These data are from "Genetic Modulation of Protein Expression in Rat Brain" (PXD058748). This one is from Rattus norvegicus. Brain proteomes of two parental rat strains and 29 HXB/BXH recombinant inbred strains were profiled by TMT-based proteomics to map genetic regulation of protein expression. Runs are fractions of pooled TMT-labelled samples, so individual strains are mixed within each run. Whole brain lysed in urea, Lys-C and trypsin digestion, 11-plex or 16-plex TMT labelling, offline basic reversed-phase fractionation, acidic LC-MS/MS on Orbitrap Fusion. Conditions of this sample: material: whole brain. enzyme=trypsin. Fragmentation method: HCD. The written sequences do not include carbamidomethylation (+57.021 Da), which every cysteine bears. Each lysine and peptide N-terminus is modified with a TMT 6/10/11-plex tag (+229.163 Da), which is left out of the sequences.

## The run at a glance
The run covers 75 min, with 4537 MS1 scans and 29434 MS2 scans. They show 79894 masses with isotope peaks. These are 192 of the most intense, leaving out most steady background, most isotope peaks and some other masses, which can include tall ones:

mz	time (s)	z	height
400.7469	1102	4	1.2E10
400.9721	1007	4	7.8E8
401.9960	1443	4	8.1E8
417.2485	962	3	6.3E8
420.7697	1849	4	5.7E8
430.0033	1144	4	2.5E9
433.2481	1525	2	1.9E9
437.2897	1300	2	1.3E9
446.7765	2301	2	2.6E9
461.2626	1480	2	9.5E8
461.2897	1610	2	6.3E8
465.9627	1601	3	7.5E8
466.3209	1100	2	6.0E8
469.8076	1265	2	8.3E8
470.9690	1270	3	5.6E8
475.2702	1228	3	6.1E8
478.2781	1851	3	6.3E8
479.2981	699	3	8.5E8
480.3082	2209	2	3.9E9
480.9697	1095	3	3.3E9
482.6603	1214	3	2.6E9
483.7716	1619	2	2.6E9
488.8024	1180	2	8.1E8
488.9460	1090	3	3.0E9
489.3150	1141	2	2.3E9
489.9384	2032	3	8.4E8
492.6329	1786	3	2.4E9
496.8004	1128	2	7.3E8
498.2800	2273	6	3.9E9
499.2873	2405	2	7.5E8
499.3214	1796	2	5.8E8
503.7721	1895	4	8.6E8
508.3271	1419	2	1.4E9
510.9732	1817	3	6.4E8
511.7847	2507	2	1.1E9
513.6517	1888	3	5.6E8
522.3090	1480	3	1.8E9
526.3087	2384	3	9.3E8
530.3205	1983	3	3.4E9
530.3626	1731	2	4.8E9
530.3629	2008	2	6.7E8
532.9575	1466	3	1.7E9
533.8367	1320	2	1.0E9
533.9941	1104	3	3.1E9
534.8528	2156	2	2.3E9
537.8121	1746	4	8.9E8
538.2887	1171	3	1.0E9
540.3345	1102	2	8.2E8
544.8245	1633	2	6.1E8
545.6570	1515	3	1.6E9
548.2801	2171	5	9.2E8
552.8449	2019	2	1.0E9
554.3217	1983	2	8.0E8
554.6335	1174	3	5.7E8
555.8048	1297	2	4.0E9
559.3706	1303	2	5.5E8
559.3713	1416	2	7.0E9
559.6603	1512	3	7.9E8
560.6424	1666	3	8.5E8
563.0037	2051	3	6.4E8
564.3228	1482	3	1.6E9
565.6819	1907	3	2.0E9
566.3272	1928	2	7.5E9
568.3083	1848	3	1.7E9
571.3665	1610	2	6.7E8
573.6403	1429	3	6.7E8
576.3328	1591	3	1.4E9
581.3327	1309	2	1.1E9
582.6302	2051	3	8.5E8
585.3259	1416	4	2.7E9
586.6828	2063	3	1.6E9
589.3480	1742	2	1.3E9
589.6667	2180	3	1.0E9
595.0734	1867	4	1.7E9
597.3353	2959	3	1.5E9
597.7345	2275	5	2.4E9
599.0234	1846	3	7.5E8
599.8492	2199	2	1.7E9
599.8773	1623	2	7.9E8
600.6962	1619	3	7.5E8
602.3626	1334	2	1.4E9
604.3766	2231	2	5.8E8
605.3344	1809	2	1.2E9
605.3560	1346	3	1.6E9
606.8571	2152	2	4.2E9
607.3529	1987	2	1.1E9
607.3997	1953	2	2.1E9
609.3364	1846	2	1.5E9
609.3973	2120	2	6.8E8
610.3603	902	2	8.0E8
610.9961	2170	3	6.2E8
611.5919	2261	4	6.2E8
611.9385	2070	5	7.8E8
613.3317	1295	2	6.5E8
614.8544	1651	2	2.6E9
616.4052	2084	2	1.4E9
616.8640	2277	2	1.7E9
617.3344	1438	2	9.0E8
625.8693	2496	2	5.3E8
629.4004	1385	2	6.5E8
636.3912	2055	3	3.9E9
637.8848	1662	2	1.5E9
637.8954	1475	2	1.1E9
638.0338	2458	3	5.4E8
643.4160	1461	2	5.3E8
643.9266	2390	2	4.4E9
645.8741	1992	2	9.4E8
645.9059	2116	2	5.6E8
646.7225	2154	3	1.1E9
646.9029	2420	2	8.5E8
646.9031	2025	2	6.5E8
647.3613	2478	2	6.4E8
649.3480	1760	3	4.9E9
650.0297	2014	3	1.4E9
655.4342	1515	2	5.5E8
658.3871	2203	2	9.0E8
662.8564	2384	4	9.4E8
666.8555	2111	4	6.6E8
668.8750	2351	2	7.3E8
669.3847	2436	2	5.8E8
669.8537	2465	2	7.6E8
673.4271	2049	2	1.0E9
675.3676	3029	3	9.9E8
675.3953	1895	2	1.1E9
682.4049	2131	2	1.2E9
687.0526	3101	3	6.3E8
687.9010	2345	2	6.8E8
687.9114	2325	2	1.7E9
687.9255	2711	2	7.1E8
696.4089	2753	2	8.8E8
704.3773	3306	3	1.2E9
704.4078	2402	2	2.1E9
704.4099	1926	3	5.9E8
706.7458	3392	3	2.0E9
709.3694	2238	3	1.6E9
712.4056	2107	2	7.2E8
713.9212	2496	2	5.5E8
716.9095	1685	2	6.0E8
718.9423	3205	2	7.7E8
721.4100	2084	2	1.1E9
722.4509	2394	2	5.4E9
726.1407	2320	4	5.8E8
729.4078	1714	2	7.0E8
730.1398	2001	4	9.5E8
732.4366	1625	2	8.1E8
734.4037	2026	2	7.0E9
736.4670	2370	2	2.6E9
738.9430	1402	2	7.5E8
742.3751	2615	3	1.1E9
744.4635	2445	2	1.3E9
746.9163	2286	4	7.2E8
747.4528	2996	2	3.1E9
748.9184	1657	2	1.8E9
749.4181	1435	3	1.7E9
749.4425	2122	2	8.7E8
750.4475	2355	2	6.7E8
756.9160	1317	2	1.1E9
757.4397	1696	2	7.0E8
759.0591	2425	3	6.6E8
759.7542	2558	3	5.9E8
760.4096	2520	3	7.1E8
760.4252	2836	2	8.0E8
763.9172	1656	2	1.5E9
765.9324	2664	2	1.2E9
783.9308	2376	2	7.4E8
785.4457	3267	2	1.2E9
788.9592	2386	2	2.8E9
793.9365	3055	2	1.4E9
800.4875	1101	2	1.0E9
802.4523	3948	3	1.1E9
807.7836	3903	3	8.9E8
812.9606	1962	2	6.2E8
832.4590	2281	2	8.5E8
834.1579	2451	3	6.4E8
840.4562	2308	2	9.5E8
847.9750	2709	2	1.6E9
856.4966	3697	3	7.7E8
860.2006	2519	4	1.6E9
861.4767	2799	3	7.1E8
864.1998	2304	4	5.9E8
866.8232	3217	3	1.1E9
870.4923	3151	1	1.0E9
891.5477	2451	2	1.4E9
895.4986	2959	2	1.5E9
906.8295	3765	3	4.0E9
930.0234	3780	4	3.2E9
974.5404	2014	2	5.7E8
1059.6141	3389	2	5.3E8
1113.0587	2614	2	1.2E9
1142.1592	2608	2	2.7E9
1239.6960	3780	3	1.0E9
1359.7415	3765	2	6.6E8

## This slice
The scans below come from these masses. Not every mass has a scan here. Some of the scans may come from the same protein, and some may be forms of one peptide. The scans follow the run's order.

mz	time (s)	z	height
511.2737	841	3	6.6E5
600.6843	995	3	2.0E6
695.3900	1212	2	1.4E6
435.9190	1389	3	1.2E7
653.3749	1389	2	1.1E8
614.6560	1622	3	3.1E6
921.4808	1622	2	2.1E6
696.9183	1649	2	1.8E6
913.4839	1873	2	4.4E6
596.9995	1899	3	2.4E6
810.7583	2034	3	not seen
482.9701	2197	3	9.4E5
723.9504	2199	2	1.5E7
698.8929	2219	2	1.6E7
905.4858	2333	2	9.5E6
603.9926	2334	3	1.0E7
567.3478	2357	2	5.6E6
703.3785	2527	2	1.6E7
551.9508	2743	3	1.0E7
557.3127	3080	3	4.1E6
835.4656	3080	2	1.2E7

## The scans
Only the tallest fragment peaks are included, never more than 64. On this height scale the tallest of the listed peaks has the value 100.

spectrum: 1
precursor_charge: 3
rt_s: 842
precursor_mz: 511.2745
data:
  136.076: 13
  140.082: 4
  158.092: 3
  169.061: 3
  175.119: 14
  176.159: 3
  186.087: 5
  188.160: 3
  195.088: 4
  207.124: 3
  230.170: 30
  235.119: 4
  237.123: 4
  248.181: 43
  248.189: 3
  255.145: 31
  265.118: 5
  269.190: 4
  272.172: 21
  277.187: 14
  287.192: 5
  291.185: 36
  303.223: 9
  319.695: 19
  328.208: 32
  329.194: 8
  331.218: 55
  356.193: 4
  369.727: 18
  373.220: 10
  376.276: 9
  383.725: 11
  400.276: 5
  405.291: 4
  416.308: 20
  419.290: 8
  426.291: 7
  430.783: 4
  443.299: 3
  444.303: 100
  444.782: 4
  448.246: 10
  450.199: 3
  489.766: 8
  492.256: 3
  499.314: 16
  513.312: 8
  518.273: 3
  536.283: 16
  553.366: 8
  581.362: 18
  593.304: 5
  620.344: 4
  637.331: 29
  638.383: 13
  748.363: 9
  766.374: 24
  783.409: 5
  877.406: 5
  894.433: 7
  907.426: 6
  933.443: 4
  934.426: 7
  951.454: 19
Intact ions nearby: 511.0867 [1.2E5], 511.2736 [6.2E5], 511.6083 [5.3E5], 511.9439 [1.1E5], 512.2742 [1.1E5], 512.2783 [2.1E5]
Top candidate: TLHGQETYTPR
Chance of being right: 0.99
Other candidates: -
Assigned peaks: y(1) (175.119), y(2) (272.172), y(3) (373.220), y(4) (536.283), y(5) (637.331), y(6) (766.374), y(7) (894.433), y(8) (951.454), b(1) (331.218), b(2) (444.303), b(3) (581.362), b(3)++ (291.185), b(4) (638.383), b(4)++ (319.695), b(5)++ (383.725), b(6)++ (448.246), y(1)-NH3 (158.092), y(2)-NH3 (255.145), y(3)-NH3 (356.193), y(4)-H2O (518.273), y(6)-H2O (748.363), y(7)-NH3 (877.406), y(8)-H2O (933.443), y(8)-NH3 (934.426), b(2)-H2O (426.291), b(7)-H2O++ (489.766), a(1) (303.223), a(2) (416.308), a(3) (553.366), int(GQ) (186.087), int(HG) (195.088), int(TY-CO) (237.123), int(TY) (265.118), immonium Y (136.076), intact tag (230.170)

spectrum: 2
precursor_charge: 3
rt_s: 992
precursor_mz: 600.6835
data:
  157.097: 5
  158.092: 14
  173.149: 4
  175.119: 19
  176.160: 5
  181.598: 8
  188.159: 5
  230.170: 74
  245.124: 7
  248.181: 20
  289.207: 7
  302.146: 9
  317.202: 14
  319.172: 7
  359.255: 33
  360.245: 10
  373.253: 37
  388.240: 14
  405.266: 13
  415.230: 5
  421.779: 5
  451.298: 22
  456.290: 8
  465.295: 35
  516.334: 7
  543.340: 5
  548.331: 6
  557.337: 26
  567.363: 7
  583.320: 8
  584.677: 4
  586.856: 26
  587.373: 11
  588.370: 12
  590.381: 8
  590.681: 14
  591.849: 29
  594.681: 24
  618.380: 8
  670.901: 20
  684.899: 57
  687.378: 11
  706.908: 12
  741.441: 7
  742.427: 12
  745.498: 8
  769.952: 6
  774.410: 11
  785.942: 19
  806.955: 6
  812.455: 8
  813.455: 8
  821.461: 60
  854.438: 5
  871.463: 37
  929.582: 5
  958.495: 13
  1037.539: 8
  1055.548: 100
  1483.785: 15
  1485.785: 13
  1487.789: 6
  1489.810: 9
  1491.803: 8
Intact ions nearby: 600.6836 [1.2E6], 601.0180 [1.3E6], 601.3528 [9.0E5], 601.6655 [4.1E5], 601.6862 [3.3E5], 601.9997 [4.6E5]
Top candidate: SAKPSPSSPALGSR
Chance of being right: 0.99
Other candidates: -
Assigned peaks: y(1) (175.119), y(3) (319.172), y(7) (687.378), y(8) (774.410), y(9) (871.463), y(10) (958.495), y(11) (1055.548), y(12)++ (706.908), y(13)++ (742.427), b(1) (317.202), b(2) (388.240), b(3) (745.498), b(3)++ (373.253), b(4)++ (421.779), b(5) (929.582), b(5)++ (465.295), b(7)++ (557.337), b(10)++ (684.899), b(11)++ (741.441), b(12)++ (769.952), y(1)-NH3 (158.092), y(2)-NH3 (245.124), y(3)-NH3 (302.146), y(4)-NH3 (415.230), y(6)-NH3 (583.320), y(9)-NH3 (854.438), y(11)-H2O (1037.539), b(5)-H2O++ (456.290), b(7)-H2O++ (548.331), b(8)-H2O++ (591.849), a(1) (289.207), a(2) (360.245), precursor-H2O+++ (594.681), intact tag (230.170)

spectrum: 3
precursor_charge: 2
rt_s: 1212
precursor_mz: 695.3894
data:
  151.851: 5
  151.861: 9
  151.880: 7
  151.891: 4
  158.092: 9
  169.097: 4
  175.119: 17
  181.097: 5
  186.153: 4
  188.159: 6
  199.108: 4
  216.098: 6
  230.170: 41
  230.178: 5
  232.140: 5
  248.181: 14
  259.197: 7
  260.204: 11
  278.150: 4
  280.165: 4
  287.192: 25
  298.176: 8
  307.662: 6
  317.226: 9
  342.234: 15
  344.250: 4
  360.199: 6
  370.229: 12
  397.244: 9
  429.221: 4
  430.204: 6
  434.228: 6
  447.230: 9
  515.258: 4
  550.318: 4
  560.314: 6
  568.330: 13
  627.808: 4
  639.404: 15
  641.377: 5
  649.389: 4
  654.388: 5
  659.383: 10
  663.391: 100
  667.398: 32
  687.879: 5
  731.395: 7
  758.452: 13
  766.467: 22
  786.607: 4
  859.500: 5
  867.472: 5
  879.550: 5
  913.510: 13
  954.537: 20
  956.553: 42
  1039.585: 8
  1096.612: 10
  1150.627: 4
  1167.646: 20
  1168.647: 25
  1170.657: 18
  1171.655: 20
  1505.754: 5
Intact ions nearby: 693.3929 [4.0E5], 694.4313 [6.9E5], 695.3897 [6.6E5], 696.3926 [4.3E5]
Top candidate: GM[Oxidation]PTVVISQGR
Chance of being right: 0.99
Other candidates: -
Assigned peaks: y(1) (175.119), y(2) (232.140), y(3) (360.199), y(4) (447.230), y(5) (560.314), y(6) (659.383), y(7) (758.452), y(8) (859.500), y(9) (956.553), b(1) (287.192), b(2) (434.228), b(5) (731.395), y(1)-NH3 (158.092), y(4)-H2O (429.221), y(4)-NH3 (430.204), y(6)-H2O (641.377), y(10)-CH4SO (1039.585), b(2)-CH4SO (370.229), b(4)-CH4SO (568.330), b(5)-CH4SO (667.398), b(6)-CH4SO (766.467), b(7)-CH4SO (879.550), a(1) (259.197), precursor-CH4SO++ (663.391), int(PTV-H2O) (280.165), int(PTV) (298.176), int(PTVV) (397.244), intact tag (230.170)

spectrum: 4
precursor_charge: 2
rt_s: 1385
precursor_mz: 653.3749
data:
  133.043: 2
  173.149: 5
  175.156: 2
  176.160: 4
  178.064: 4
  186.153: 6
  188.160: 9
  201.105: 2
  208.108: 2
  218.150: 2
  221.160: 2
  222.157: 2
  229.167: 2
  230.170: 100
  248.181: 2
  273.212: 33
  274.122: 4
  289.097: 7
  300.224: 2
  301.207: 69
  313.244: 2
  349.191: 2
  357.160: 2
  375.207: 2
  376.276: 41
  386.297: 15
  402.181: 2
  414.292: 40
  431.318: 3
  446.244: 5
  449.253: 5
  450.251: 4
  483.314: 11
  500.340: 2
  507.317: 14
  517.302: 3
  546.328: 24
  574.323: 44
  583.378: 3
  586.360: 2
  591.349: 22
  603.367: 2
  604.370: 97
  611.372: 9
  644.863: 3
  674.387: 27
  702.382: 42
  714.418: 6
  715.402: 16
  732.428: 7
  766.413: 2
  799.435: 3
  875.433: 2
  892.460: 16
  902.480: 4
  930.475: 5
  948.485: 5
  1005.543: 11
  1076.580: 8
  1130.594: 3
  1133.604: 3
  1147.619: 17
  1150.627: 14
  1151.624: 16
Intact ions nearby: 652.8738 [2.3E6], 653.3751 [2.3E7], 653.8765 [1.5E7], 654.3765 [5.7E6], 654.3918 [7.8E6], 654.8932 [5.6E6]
Top candidate: ALCQPMK
Chance of being right: 0.99
Other candidates: -
Assigned peaks: y(1) (376.276), y(2) (507.317), y(3) (604.370), y(4) (732.428), y(5) (892.460), y(6) (1005.543), b(1) (301.207), b(2) (414.292), b(3) (574.323), b(4) (702.382), b(5) (799.435), b(6) (930.475), y(3)-H2O (586.360), y(4)-H2O (714.418), y(4)-NH3 (715.402), y(5)-NH3 (875.433), a(1) (273.212), a(2) (386.297), a(3) (546.328), a(4) (674.387), a(6) (902.480), precursor-NH3++ (644.863), int(LC) (274.122), int(CQ) (289.097), int(QPM) (357.160), int(LCQ) (402.181), immonium C(cam) (133.043), intact tag (230.170)

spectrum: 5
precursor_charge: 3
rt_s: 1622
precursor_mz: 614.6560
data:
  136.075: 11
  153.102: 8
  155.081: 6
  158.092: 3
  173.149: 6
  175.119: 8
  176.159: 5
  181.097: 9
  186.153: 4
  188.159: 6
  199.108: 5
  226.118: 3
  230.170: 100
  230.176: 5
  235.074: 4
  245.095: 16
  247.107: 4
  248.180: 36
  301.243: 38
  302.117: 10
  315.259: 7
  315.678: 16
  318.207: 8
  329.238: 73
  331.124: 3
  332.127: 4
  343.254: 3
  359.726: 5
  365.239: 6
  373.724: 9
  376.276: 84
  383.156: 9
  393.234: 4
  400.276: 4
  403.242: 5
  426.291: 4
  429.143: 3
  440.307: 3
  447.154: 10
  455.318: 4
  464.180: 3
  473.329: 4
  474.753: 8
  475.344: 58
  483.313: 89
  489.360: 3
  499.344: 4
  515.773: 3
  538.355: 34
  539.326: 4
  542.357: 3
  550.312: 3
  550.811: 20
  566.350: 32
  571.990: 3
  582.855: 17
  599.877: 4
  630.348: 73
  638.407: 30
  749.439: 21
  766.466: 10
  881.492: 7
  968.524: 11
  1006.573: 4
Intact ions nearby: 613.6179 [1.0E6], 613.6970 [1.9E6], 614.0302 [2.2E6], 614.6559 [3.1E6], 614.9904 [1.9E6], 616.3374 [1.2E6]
Top candidate: VPGM[Oxidation]PM[Oxidation]SDQYVK
Chance of being right: 0.99
Other candidates: -
Assigned peaks: y(1) (376.276), y(2) (475.344), y(3) (638.407), y(4) (766.466), y(5) (881.492), y(6) (968.524), b(1) (329.238), b(2) (426.291), b(3) (483.313), b(4) (630.348), y(4)-NH3 (749.439), b(4)-CH4SO (566.350), a(1) (301.243), a(3) (455.318), int(PG) (155.081), int(M[Oxidation]S) (235.074), int(M[Oxidation]P) (245.095), int(PGM[Oxidation]) (302.117), int(SDQ) (331.124), int(PM[Oxidation]S) (332.127), int(PM[Oxidation]SD) (447.154), immonium Y (136.075), intact tag (230.170)

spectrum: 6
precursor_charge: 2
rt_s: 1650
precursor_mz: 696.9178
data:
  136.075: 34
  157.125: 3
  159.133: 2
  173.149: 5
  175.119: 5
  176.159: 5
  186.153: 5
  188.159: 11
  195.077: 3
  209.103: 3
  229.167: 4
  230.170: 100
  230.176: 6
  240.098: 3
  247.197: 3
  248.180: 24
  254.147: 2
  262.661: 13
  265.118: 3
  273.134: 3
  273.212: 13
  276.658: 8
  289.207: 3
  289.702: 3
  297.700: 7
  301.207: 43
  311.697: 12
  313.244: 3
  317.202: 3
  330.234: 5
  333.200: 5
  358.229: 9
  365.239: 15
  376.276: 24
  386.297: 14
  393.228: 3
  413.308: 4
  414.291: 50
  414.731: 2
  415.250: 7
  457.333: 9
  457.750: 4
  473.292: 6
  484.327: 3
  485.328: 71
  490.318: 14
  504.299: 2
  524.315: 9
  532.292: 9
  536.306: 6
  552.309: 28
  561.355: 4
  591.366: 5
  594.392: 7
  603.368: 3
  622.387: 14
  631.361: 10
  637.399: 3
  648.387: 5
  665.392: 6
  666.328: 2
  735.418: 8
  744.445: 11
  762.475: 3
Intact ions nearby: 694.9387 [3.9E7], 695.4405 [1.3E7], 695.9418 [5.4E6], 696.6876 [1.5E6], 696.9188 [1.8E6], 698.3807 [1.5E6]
Top candidate: SNTVLICK
Chance of being right: 0.75
Other candidates: other - 0.25
Assigned peaks: y(1) (376.276), y(2) (536.306), y(4) (762.475), b(1) (317.202), b(3) (532.292), b(4) (631.361), b(5) (744.445), a(1) (289.207), a(3) (504.299), a(4) (603.368), intact tag (230.170)

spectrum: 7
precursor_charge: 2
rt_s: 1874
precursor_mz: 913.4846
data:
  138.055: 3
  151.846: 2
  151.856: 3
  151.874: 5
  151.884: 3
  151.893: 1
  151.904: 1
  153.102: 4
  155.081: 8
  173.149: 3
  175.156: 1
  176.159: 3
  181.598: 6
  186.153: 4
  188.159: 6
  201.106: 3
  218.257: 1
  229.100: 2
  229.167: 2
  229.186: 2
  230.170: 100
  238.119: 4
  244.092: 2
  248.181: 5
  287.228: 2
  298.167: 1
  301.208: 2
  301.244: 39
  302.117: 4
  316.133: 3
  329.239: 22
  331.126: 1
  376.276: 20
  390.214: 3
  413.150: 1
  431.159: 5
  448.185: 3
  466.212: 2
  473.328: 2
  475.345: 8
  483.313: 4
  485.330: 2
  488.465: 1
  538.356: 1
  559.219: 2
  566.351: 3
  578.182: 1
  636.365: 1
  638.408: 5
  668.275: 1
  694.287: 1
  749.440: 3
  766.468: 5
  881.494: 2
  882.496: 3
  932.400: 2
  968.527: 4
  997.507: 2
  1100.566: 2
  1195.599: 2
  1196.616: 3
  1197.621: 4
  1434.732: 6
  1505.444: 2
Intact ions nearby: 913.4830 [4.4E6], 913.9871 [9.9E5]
Relative to scan 5, the neutral mass is about 15.99 Da lighter. Shared peaks include scan 5's b(1), b(3), y(1), y(2), y(3), y(4), y(5) and y(6).
Top candidate: VPGM[Oxidation]PMSDQYVK
Chance of being right: 0.95
Other candidates: -
Assigned peaks: y(1) (376.276), y(2) (475.345), y(3) (638.408), y(4) (766.468), y(5) (881.494), y(6) (968.527), y(8) (1196.616), b(1) (329.239), b(3) (483.313), y(4)-NH3 (749.440), b(4)-CH4SO (566.351), a(1) (301.244), int(PGM[Oxidation]) (302.117), int(PMS) (316.133), int(SDQ) (331.126), int(PMSD) (431.159), int(PMSDQ) (559.219), intact tag (230.170)

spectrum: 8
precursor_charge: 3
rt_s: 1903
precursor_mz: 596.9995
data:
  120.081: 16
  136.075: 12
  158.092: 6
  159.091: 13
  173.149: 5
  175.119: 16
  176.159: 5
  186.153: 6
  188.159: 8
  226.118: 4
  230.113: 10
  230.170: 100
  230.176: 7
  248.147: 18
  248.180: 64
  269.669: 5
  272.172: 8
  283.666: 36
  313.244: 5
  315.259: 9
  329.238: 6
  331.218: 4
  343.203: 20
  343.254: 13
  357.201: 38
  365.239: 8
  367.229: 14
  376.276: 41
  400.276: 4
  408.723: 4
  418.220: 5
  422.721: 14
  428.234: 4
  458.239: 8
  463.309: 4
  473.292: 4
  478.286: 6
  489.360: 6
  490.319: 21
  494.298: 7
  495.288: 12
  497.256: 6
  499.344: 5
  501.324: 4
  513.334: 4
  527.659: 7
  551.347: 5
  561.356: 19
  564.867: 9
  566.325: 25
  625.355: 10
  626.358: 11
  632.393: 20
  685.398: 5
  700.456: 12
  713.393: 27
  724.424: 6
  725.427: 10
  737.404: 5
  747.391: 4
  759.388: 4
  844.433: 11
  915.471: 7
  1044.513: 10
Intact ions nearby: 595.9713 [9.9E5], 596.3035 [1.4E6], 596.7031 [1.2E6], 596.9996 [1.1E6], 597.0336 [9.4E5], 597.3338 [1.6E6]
Top candidate: HQAFMAELAANK
Chance of being right: 0.99
Other candidates: -
Assigned peaks: y(1) (376.276), y(2) (490.319), y(3) (561.356), y(4) (632.393), b(1) (367.229), b(2) (495.288), b(2)++ (248.147), b(3) (566.325), b(3)++ (283.666), b(4) (713.393), b(4)++ (357.201), b(5) (844.433), b(5)++ (422.721), b(6) (915.471), b(6)++ (458.239), b(7) (1044.513), y(2)-NH3 (473.292), a(4) (685.398), immonium F (120.081), intact tag (230.170)

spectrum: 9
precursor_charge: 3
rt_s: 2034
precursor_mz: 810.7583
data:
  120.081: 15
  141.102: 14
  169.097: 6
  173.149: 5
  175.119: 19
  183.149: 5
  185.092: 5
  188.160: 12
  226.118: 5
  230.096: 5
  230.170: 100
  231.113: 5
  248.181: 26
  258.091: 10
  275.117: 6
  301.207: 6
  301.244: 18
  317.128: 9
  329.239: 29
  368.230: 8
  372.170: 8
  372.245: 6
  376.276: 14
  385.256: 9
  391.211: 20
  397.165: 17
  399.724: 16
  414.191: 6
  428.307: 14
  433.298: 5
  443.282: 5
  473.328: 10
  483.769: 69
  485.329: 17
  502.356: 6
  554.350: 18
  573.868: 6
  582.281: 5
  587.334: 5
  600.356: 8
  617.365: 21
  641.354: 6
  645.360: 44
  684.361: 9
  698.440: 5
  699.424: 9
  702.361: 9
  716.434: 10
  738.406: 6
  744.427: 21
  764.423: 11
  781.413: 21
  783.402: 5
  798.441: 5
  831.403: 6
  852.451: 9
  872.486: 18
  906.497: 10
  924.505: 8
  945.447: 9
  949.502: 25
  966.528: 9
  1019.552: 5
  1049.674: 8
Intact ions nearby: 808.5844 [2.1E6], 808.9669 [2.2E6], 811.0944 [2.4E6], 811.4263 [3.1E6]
Top candidate: VVGCVQFTTAGDPAPCRPLR
Chance of being right: 0.99
Other candidates: -
Assigned peaks: y(1) (175.119), y(3) (385.256), y(6) (798.441), y(6)++ (399.724), y(8) (966.528), y(8)++ (483.769), b(1) (329.239), b(2) (428.307), b(3) (485.329), b(4) (645.360), b(5) (744.427), b(6) (872.486), b(7) (1019.552), y(3)-NH3 (368.230), y(5)-NH3 (684.361), y(6)-NH3 (781.413), y(6)-NH3++ (391.211), y(7)-NH3 (852.451), y(8)-NH3 (949.502), a(1) (301.244), a(4) (617.365), a(5) (716.434), int(PA-CO) (141.102), int(PA) (169.097), int(PC-CO) (230.096), int(PC) (258.091), int(VGC) (317.128), int(PCR) (414.191), int(PAPCR) (582.281), immonium F (120.081), intact tag (230.170)

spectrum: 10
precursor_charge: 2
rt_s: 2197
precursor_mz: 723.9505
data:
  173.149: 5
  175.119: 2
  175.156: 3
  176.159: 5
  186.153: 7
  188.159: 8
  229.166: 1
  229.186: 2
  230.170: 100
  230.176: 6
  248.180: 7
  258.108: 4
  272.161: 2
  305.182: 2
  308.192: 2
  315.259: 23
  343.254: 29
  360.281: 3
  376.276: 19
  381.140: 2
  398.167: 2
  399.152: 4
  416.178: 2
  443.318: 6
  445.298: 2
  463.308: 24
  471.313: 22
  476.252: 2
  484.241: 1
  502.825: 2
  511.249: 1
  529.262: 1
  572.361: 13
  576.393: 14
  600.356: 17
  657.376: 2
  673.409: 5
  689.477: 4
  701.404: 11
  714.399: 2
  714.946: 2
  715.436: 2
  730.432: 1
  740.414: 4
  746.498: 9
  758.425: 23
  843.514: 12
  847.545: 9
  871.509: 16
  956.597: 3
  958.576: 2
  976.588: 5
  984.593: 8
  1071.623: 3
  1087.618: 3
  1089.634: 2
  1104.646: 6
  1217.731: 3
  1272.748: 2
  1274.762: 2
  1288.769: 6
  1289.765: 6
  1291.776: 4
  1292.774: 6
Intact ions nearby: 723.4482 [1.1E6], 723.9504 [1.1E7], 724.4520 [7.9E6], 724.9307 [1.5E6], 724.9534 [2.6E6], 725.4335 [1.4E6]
Top candidate: LQETGLLSK
Chance of being right: 0.99
Other candidates: -
Assigned peaks: y(1) (376.276), y(2) (463.308), y(3) (576.393), y(4) (689.477), y(5) (746.498), y(6) (847.545), y(7) (976.588), y(8) (1104.646), b(1) (343.254), b(2) (471.313), b(3) (600.356), b(4) (701.404), b(5) (758.425), b(6) (871.509), b(7) (984.593), b(8) (1071.623), y(2)-H2O (445.298), y(7)-H2O (958.576), y(8)-NH3 (1087.618), b(5)-H2O (740.414), a(1) (315.259), a(2) (443.318), a(3) (572.361), a(4) (673.409), a(5) (730.432), a(6) (843.514), a(7) (956.597), precursor-H2O++ (714.946), precursor-NH3++ (715.436), int(QE) (258.108), int(TGL) (272.161), int(QETG) (416.178), intact tag (230.170)

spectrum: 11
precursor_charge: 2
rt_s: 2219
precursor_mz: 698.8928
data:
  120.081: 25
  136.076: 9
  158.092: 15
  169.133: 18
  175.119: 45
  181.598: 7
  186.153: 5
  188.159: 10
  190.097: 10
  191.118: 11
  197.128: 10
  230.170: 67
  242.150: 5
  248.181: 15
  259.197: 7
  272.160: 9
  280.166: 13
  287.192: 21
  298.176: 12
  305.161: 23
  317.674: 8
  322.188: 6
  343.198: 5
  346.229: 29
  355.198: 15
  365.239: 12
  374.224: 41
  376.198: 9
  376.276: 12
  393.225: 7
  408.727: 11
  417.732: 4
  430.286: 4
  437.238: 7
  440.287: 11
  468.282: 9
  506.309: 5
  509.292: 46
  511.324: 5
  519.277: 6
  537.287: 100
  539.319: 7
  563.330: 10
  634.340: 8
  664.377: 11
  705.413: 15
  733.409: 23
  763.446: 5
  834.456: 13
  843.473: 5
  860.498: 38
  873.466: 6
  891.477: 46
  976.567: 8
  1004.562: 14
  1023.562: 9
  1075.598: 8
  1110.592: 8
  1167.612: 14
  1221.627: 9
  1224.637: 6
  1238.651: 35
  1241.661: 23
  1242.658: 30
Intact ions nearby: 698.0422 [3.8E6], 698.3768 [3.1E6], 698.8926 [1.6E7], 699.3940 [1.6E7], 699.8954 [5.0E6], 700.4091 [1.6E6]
Top candidate: GSYPVTGLAFR
Chance of being right: 0.99
Other candidates: -
Assigned peaks: y(1) (175.119), y(2) (322.188), y(3) (393.225), y(4) (506.309), y(5) (563.330), y(6) (664.377), y(7) (763.446), y(8) (860.498), y(9) (1023.562), y(10) (1110.592), b(1) (287.192), b(2) (374.224), b(3) (537.287), b(4) (634.340), b(5) (733.409), b(6) (834.456), b(7) (891.477), b(8) (1004.562), b(9) (1075.598), y(1)-NH3 (158.092), y(2)-NH3 (305.161), y(3)-NH3 (376.198), y(8)-NH3 (843.473), b(3)-H2O (519.277), b(7)-H2O (873.466), a(1) (259.197), a(2) (346.229), a(3) (509.292), a(5) (705.413), a(8) (976.567), int(PV-CO) (169.133), int(PV) (197.128), int(GLA) (242.150), int(TGL) (272.160), int(PVT-H2O) (280.166), int(PVT) (298.176), int(TGLA) (343.198), int(PVTG) (355.198), int(PVTGL) (468.282), int(PVTGLA) (539.319), immonium F (120.081), immonium Y (136.076), intact tag (230.170)

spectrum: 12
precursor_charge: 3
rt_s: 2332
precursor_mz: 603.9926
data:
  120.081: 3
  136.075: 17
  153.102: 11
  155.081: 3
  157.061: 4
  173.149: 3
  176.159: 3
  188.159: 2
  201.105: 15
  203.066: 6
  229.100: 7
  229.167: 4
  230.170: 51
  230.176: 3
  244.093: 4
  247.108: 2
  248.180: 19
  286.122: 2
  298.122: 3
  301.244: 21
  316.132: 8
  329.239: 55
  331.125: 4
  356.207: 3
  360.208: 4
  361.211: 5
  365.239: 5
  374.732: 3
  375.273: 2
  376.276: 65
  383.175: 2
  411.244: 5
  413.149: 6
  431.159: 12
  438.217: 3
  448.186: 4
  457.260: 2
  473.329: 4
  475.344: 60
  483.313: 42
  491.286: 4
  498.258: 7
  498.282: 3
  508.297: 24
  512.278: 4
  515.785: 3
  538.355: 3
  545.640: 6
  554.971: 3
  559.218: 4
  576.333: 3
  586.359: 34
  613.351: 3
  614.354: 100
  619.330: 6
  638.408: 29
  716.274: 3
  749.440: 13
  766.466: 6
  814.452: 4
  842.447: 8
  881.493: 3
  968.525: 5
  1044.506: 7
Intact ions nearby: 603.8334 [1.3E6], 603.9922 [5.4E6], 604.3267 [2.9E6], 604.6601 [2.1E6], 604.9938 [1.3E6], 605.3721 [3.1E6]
Against scan 7, this peptide measures about 16.00 Da lighter. Shared peaks include scan 7's b(1), b(3), y(1), y(2), y(3), y(4), y(5) and y(6).
Top candidate: VPGMPMSDQYVK
Chance of being right: 0.99
Other candidates: -
Assigned peaks: y(1) (376.276), y(2) (475.344), y(3) (638.408), y(4) (766.466), y(5) (881.493), y(6) (968.525), b(1) (329.239), b(3) (483.313), b(4) (614.354), b(6) (842.447), b(8) (1044.506), y(4)-NH3 (749.440), a(1) (301.244), a(4) (586.359), a(6) (814.452), int(PG) (155.081), int(MP-CO) (201.105), int(SD) (203.066), int(MP) (229.100), int(DQ) (244.093), int(PGM) (286.122), int(PMS-H2O) (298.122), int(PMS) (316.132), int(SDQ) (331.125), int(PGMP) (383.175), int(PMSD) (431.159), int(PMSDQ) (559.218), immonium Y (136.075), intact tag (230.170)

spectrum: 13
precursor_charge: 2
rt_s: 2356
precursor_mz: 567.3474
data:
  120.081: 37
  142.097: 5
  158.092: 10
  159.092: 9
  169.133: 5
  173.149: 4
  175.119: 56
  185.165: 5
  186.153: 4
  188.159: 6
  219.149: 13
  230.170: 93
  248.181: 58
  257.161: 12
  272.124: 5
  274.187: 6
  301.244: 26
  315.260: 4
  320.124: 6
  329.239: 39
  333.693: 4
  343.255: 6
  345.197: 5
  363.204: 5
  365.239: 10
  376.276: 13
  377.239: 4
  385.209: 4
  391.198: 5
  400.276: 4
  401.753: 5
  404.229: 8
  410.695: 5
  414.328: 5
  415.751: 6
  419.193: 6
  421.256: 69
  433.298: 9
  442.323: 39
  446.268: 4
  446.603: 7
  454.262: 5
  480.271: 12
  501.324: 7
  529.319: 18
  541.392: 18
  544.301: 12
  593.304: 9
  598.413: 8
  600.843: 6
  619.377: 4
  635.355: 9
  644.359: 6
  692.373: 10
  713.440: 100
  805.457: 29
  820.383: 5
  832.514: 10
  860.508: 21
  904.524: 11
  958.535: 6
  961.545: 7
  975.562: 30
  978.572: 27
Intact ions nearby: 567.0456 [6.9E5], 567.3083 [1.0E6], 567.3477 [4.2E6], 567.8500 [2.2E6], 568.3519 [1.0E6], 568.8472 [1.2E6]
Top candidate: VLVGDFVR
Chance of being right: 0.99
Other candidates: -
Assigned peaks: y(1) (175.119), y(2) (274.187), y(3) (421.256), y(5) (593.304), y(6) (692.373), y(7) (805.457), b(1) (329.239), b(2) (442.323), b(3) (541.392), b(4) (598.413), b(5) (713.440), b(6) (860.508), y(1)-NH3 (158.092), y(2)-NH3 (257.161), y(3)-NH3 (404.229), a(1) (301.244), a(2) (414.328), a(6) (832.514), int(VGD) (272.124), int(GDF) (320.124), int(LVGD) (385.209), int(VGDF) (419.193), immonium F (120.081), intact tag (230.170)

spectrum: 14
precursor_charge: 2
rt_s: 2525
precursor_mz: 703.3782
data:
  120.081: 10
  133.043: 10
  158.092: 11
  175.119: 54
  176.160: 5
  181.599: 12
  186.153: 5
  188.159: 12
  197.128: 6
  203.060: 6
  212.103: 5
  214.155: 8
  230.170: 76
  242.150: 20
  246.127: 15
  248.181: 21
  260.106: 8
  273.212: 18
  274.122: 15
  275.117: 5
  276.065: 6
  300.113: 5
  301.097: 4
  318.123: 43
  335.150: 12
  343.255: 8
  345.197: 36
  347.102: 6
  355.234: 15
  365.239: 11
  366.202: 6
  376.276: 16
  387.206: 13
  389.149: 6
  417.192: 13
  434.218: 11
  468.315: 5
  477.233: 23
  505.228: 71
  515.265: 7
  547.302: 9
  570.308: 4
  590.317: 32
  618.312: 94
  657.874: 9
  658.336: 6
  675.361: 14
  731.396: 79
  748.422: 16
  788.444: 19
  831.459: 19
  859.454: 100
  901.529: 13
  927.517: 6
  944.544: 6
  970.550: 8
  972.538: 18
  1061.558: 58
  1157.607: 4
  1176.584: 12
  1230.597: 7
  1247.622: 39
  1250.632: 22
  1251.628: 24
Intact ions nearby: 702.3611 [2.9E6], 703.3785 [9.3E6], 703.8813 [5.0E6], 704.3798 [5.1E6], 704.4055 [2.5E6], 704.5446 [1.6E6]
Top candidate: DCLLQIVCR
Chance of being right: 0.99
Other candidates: -
Assigned peaks: y(1) (175.119), y(2) (335.150), y(3) (434.218), y(4) (547.302), y(5) (675.361), y(6) (788.444), y(7) (901.529), y(8) (1061.558), b(1) (345.197), b(2) (505.228), b(3) (618.312), b(4) (731.396), b(5) (859.454), b(6) (972.538), y(1)-NH3 (158.092), y(2)-NH3 (318.123), y(3)-NH3 (417.192), y(5)-NH3 (658.336), a(2) (477.233), a(3) (590.317), a(5) (831.459), a(6) (944.544), int(LQ-CO) (214.155), int(LQ) (242.150), int(CL-CO) (246.127), int(VC) (260.106), int(CL) (274.122), int(LLQ) (355.234), int(CLL) (387.206), int(LLQI) (468.315), int(CLLQ) (515.265), immonium C(cam) (133.043), intact tag (230.170)

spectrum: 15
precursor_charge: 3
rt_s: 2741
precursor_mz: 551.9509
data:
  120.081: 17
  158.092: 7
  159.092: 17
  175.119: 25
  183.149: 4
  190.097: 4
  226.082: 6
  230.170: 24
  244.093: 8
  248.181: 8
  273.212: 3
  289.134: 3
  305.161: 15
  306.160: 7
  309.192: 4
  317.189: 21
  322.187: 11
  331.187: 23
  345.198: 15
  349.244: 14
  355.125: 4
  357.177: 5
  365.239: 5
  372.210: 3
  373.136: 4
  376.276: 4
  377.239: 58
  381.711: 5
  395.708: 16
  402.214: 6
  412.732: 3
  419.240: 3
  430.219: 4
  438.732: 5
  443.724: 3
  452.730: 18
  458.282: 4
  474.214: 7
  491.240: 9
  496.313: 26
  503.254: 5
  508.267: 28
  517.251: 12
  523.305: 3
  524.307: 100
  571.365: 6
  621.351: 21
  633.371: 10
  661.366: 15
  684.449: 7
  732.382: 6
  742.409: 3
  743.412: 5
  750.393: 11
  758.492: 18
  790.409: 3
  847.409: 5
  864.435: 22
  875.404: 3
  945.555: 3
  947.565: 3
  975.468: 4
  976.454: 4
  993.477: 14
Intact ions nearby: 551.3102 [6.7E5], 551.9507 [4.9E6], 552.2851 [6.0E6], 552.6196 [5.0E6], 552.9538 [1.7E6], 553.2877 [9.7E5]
Top candidate: FFHENEIWFR
Chance of being right: 0.99
Other candidates: -
Assigned peaks: y(1) (175.119), y(2) (322.187), y(3) (508.267), y(4) (621.351), y(5) (750.393), y(6) (864.435), y(7) (993.477), b(1) (377.239), b(2) (524.307), b(3) (661.366), b(3)++ (331.187), b(4) (790.409), b(4)++ (395.708), b(5)++ (452.730), b(6)++ (517.251), y(1)-NH3 (158.092), y(2)-NH3 (305.161), y(3)-NH3 (491.240), y(5)-H2O (732.382), y(6)-NH3 (847.409), y(7)-H2O (975.468), y(7)-NH3 (976.454), b(5)-H2O++ (443.724), a(1) (349.244), a(2) (496.313), a(3) (633.371), int(EN-H2O) (226.082), int(EN) (244.093), int(ENE-H2O) (355.125), int(NEI) (357.177), int(ENE) (373.136), immonium F (120.081), immonium W (159.092), intact tag (230.170)

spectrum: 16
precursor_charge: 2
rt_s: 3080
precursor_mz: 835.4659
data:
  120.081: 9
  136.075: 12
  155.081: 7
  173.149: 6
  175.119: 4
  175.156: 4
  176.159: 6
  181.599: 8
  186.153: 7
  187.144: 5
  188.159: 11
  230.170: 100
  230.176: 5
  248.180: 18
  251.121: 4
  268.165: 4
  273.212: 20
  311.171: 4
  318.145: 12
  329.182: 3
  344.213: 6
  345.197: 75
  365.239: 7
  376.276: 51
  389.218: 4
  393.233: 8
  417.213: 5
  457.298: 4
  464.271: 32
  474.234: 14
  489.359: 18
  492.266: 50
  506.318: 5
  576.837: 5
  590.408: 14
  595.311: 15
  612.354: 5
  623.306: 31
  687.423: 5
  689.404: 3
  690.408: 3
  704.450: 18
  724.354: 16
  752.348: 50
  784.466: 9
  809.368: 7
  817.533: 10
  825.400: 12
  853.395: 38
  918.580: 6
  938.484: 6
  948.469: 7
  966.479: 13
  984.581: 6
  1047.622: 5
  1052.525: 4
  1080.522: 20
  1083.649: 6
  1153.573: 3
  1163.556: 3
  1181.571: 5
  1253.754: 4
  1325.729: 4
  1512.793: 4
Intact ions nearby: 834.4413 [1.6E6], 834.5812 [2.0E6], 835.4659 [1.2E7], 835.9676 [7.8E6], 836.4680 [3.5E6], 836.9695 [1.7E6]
Top candidate: DFMETLNTLK
Chance of being right: 0.99
Other candidates: -
Assigned peaks: y(1) (376.276), y(2) (489.359), y(3) (590.408), y(4) (704.450), y(5) (817.533), y(6) (918.580), y(7) (1047.622), y(9) (1325.729), b(1) (345.197), b(2) (492.266), b(3) (623.306), b(4) (752.348), b(5) (853.395), b(6) (966.479), b(7) (1080.522), b(8) (1181.571), y(4)-NH3 (687.423), b(6)-H2O (948.469), b(8)-H2O (1163.556), a(2) (464.271), a(3) (595.311), a(4) (724.354), a(5) (825.400), a(6) (938.484), a(7) (1052.525), a(8) (1153.573), int(TLN-H2O) (311.171), int(TLN) (329.182), immonium F (120.081), intact tag (230.170)

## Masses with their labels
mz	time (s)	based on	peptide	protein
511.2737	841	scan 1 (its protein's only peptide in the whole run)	TLHGQETYTPR	Msto1 (rests on one peptide)
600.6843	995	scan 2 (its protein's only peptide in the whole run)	SAKPSPSSPALGSR	Paat (rests on one peptide)
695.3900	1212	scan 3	GM[Oxidation]PTVVISQGR	Dpysl4
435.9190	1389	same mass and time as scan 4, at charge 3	ALCQPMK	Sptbn2
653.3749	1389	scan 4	ALCQPMK	Sptbn2
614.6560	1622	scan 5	VPGM[Oxidation]PM[Oxidation]SDQYVK	Ap3d1
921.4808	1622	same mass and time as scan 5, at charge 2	VPGM[Oxidation]PM[Oxidation]SDQYVK	Ap3d1
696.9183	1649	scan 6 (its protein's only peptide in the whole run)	SNTVLICK (uncertain)	Paxip1, if the peptide is right (rests on one peptide)
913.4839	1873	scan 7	VPGM[Oxidation]PMSDQYVK	Ap3d1
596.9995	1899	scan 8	HQAFMAELAANK	Sptbn2
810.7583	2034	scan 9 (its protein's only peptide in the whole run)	VVGCVQFTTAGDPAPCRPLR	Lrfn1 (rests on one peptide)
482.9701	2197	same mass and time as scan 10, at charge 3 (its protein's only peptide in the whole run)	LQETGLLSK	Hdac5 (rests on one peptide)
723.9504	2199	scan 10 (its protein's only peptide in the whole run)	LQETGLLSK	Hdac5 (rests on one peptide)
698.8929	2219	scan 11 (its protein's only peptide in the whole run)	GSYPVTGLAFR	Vps11 (rests on one peptide)
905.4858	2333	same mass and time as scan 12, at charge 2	VPGMPMSDQYVK	Ap3d1
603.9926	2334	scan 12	VPGMPMSDQYVK	Ap3d1
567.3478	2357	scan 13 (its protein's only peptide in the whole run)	VLVGDFVR	Parp12 (rests on one peptide)
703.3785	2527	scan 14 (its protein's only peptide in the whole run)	DCLLQIVCR	Plekhb2 (rests on one peptide)
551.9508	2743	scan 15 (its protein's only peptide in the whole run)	FFHENEIWFR	F12 (rests on one peptide)
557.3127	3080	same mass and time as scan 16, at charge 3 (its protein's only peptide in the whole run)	DFMETLNTLK	Kif21a (rests on one peptide)
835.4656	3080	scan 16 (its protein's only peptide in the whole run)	DFMETLNTLK	Kif21a (rests on one peptide)

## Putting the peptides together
- Scans 4 and 8: 2 peptides of Spectrin beta chain, non-erythrocytic 2 (Sptbn2, Q9QWN8). These scans cover residues 1319-1330 and 1472-1478 of its 2388 residues.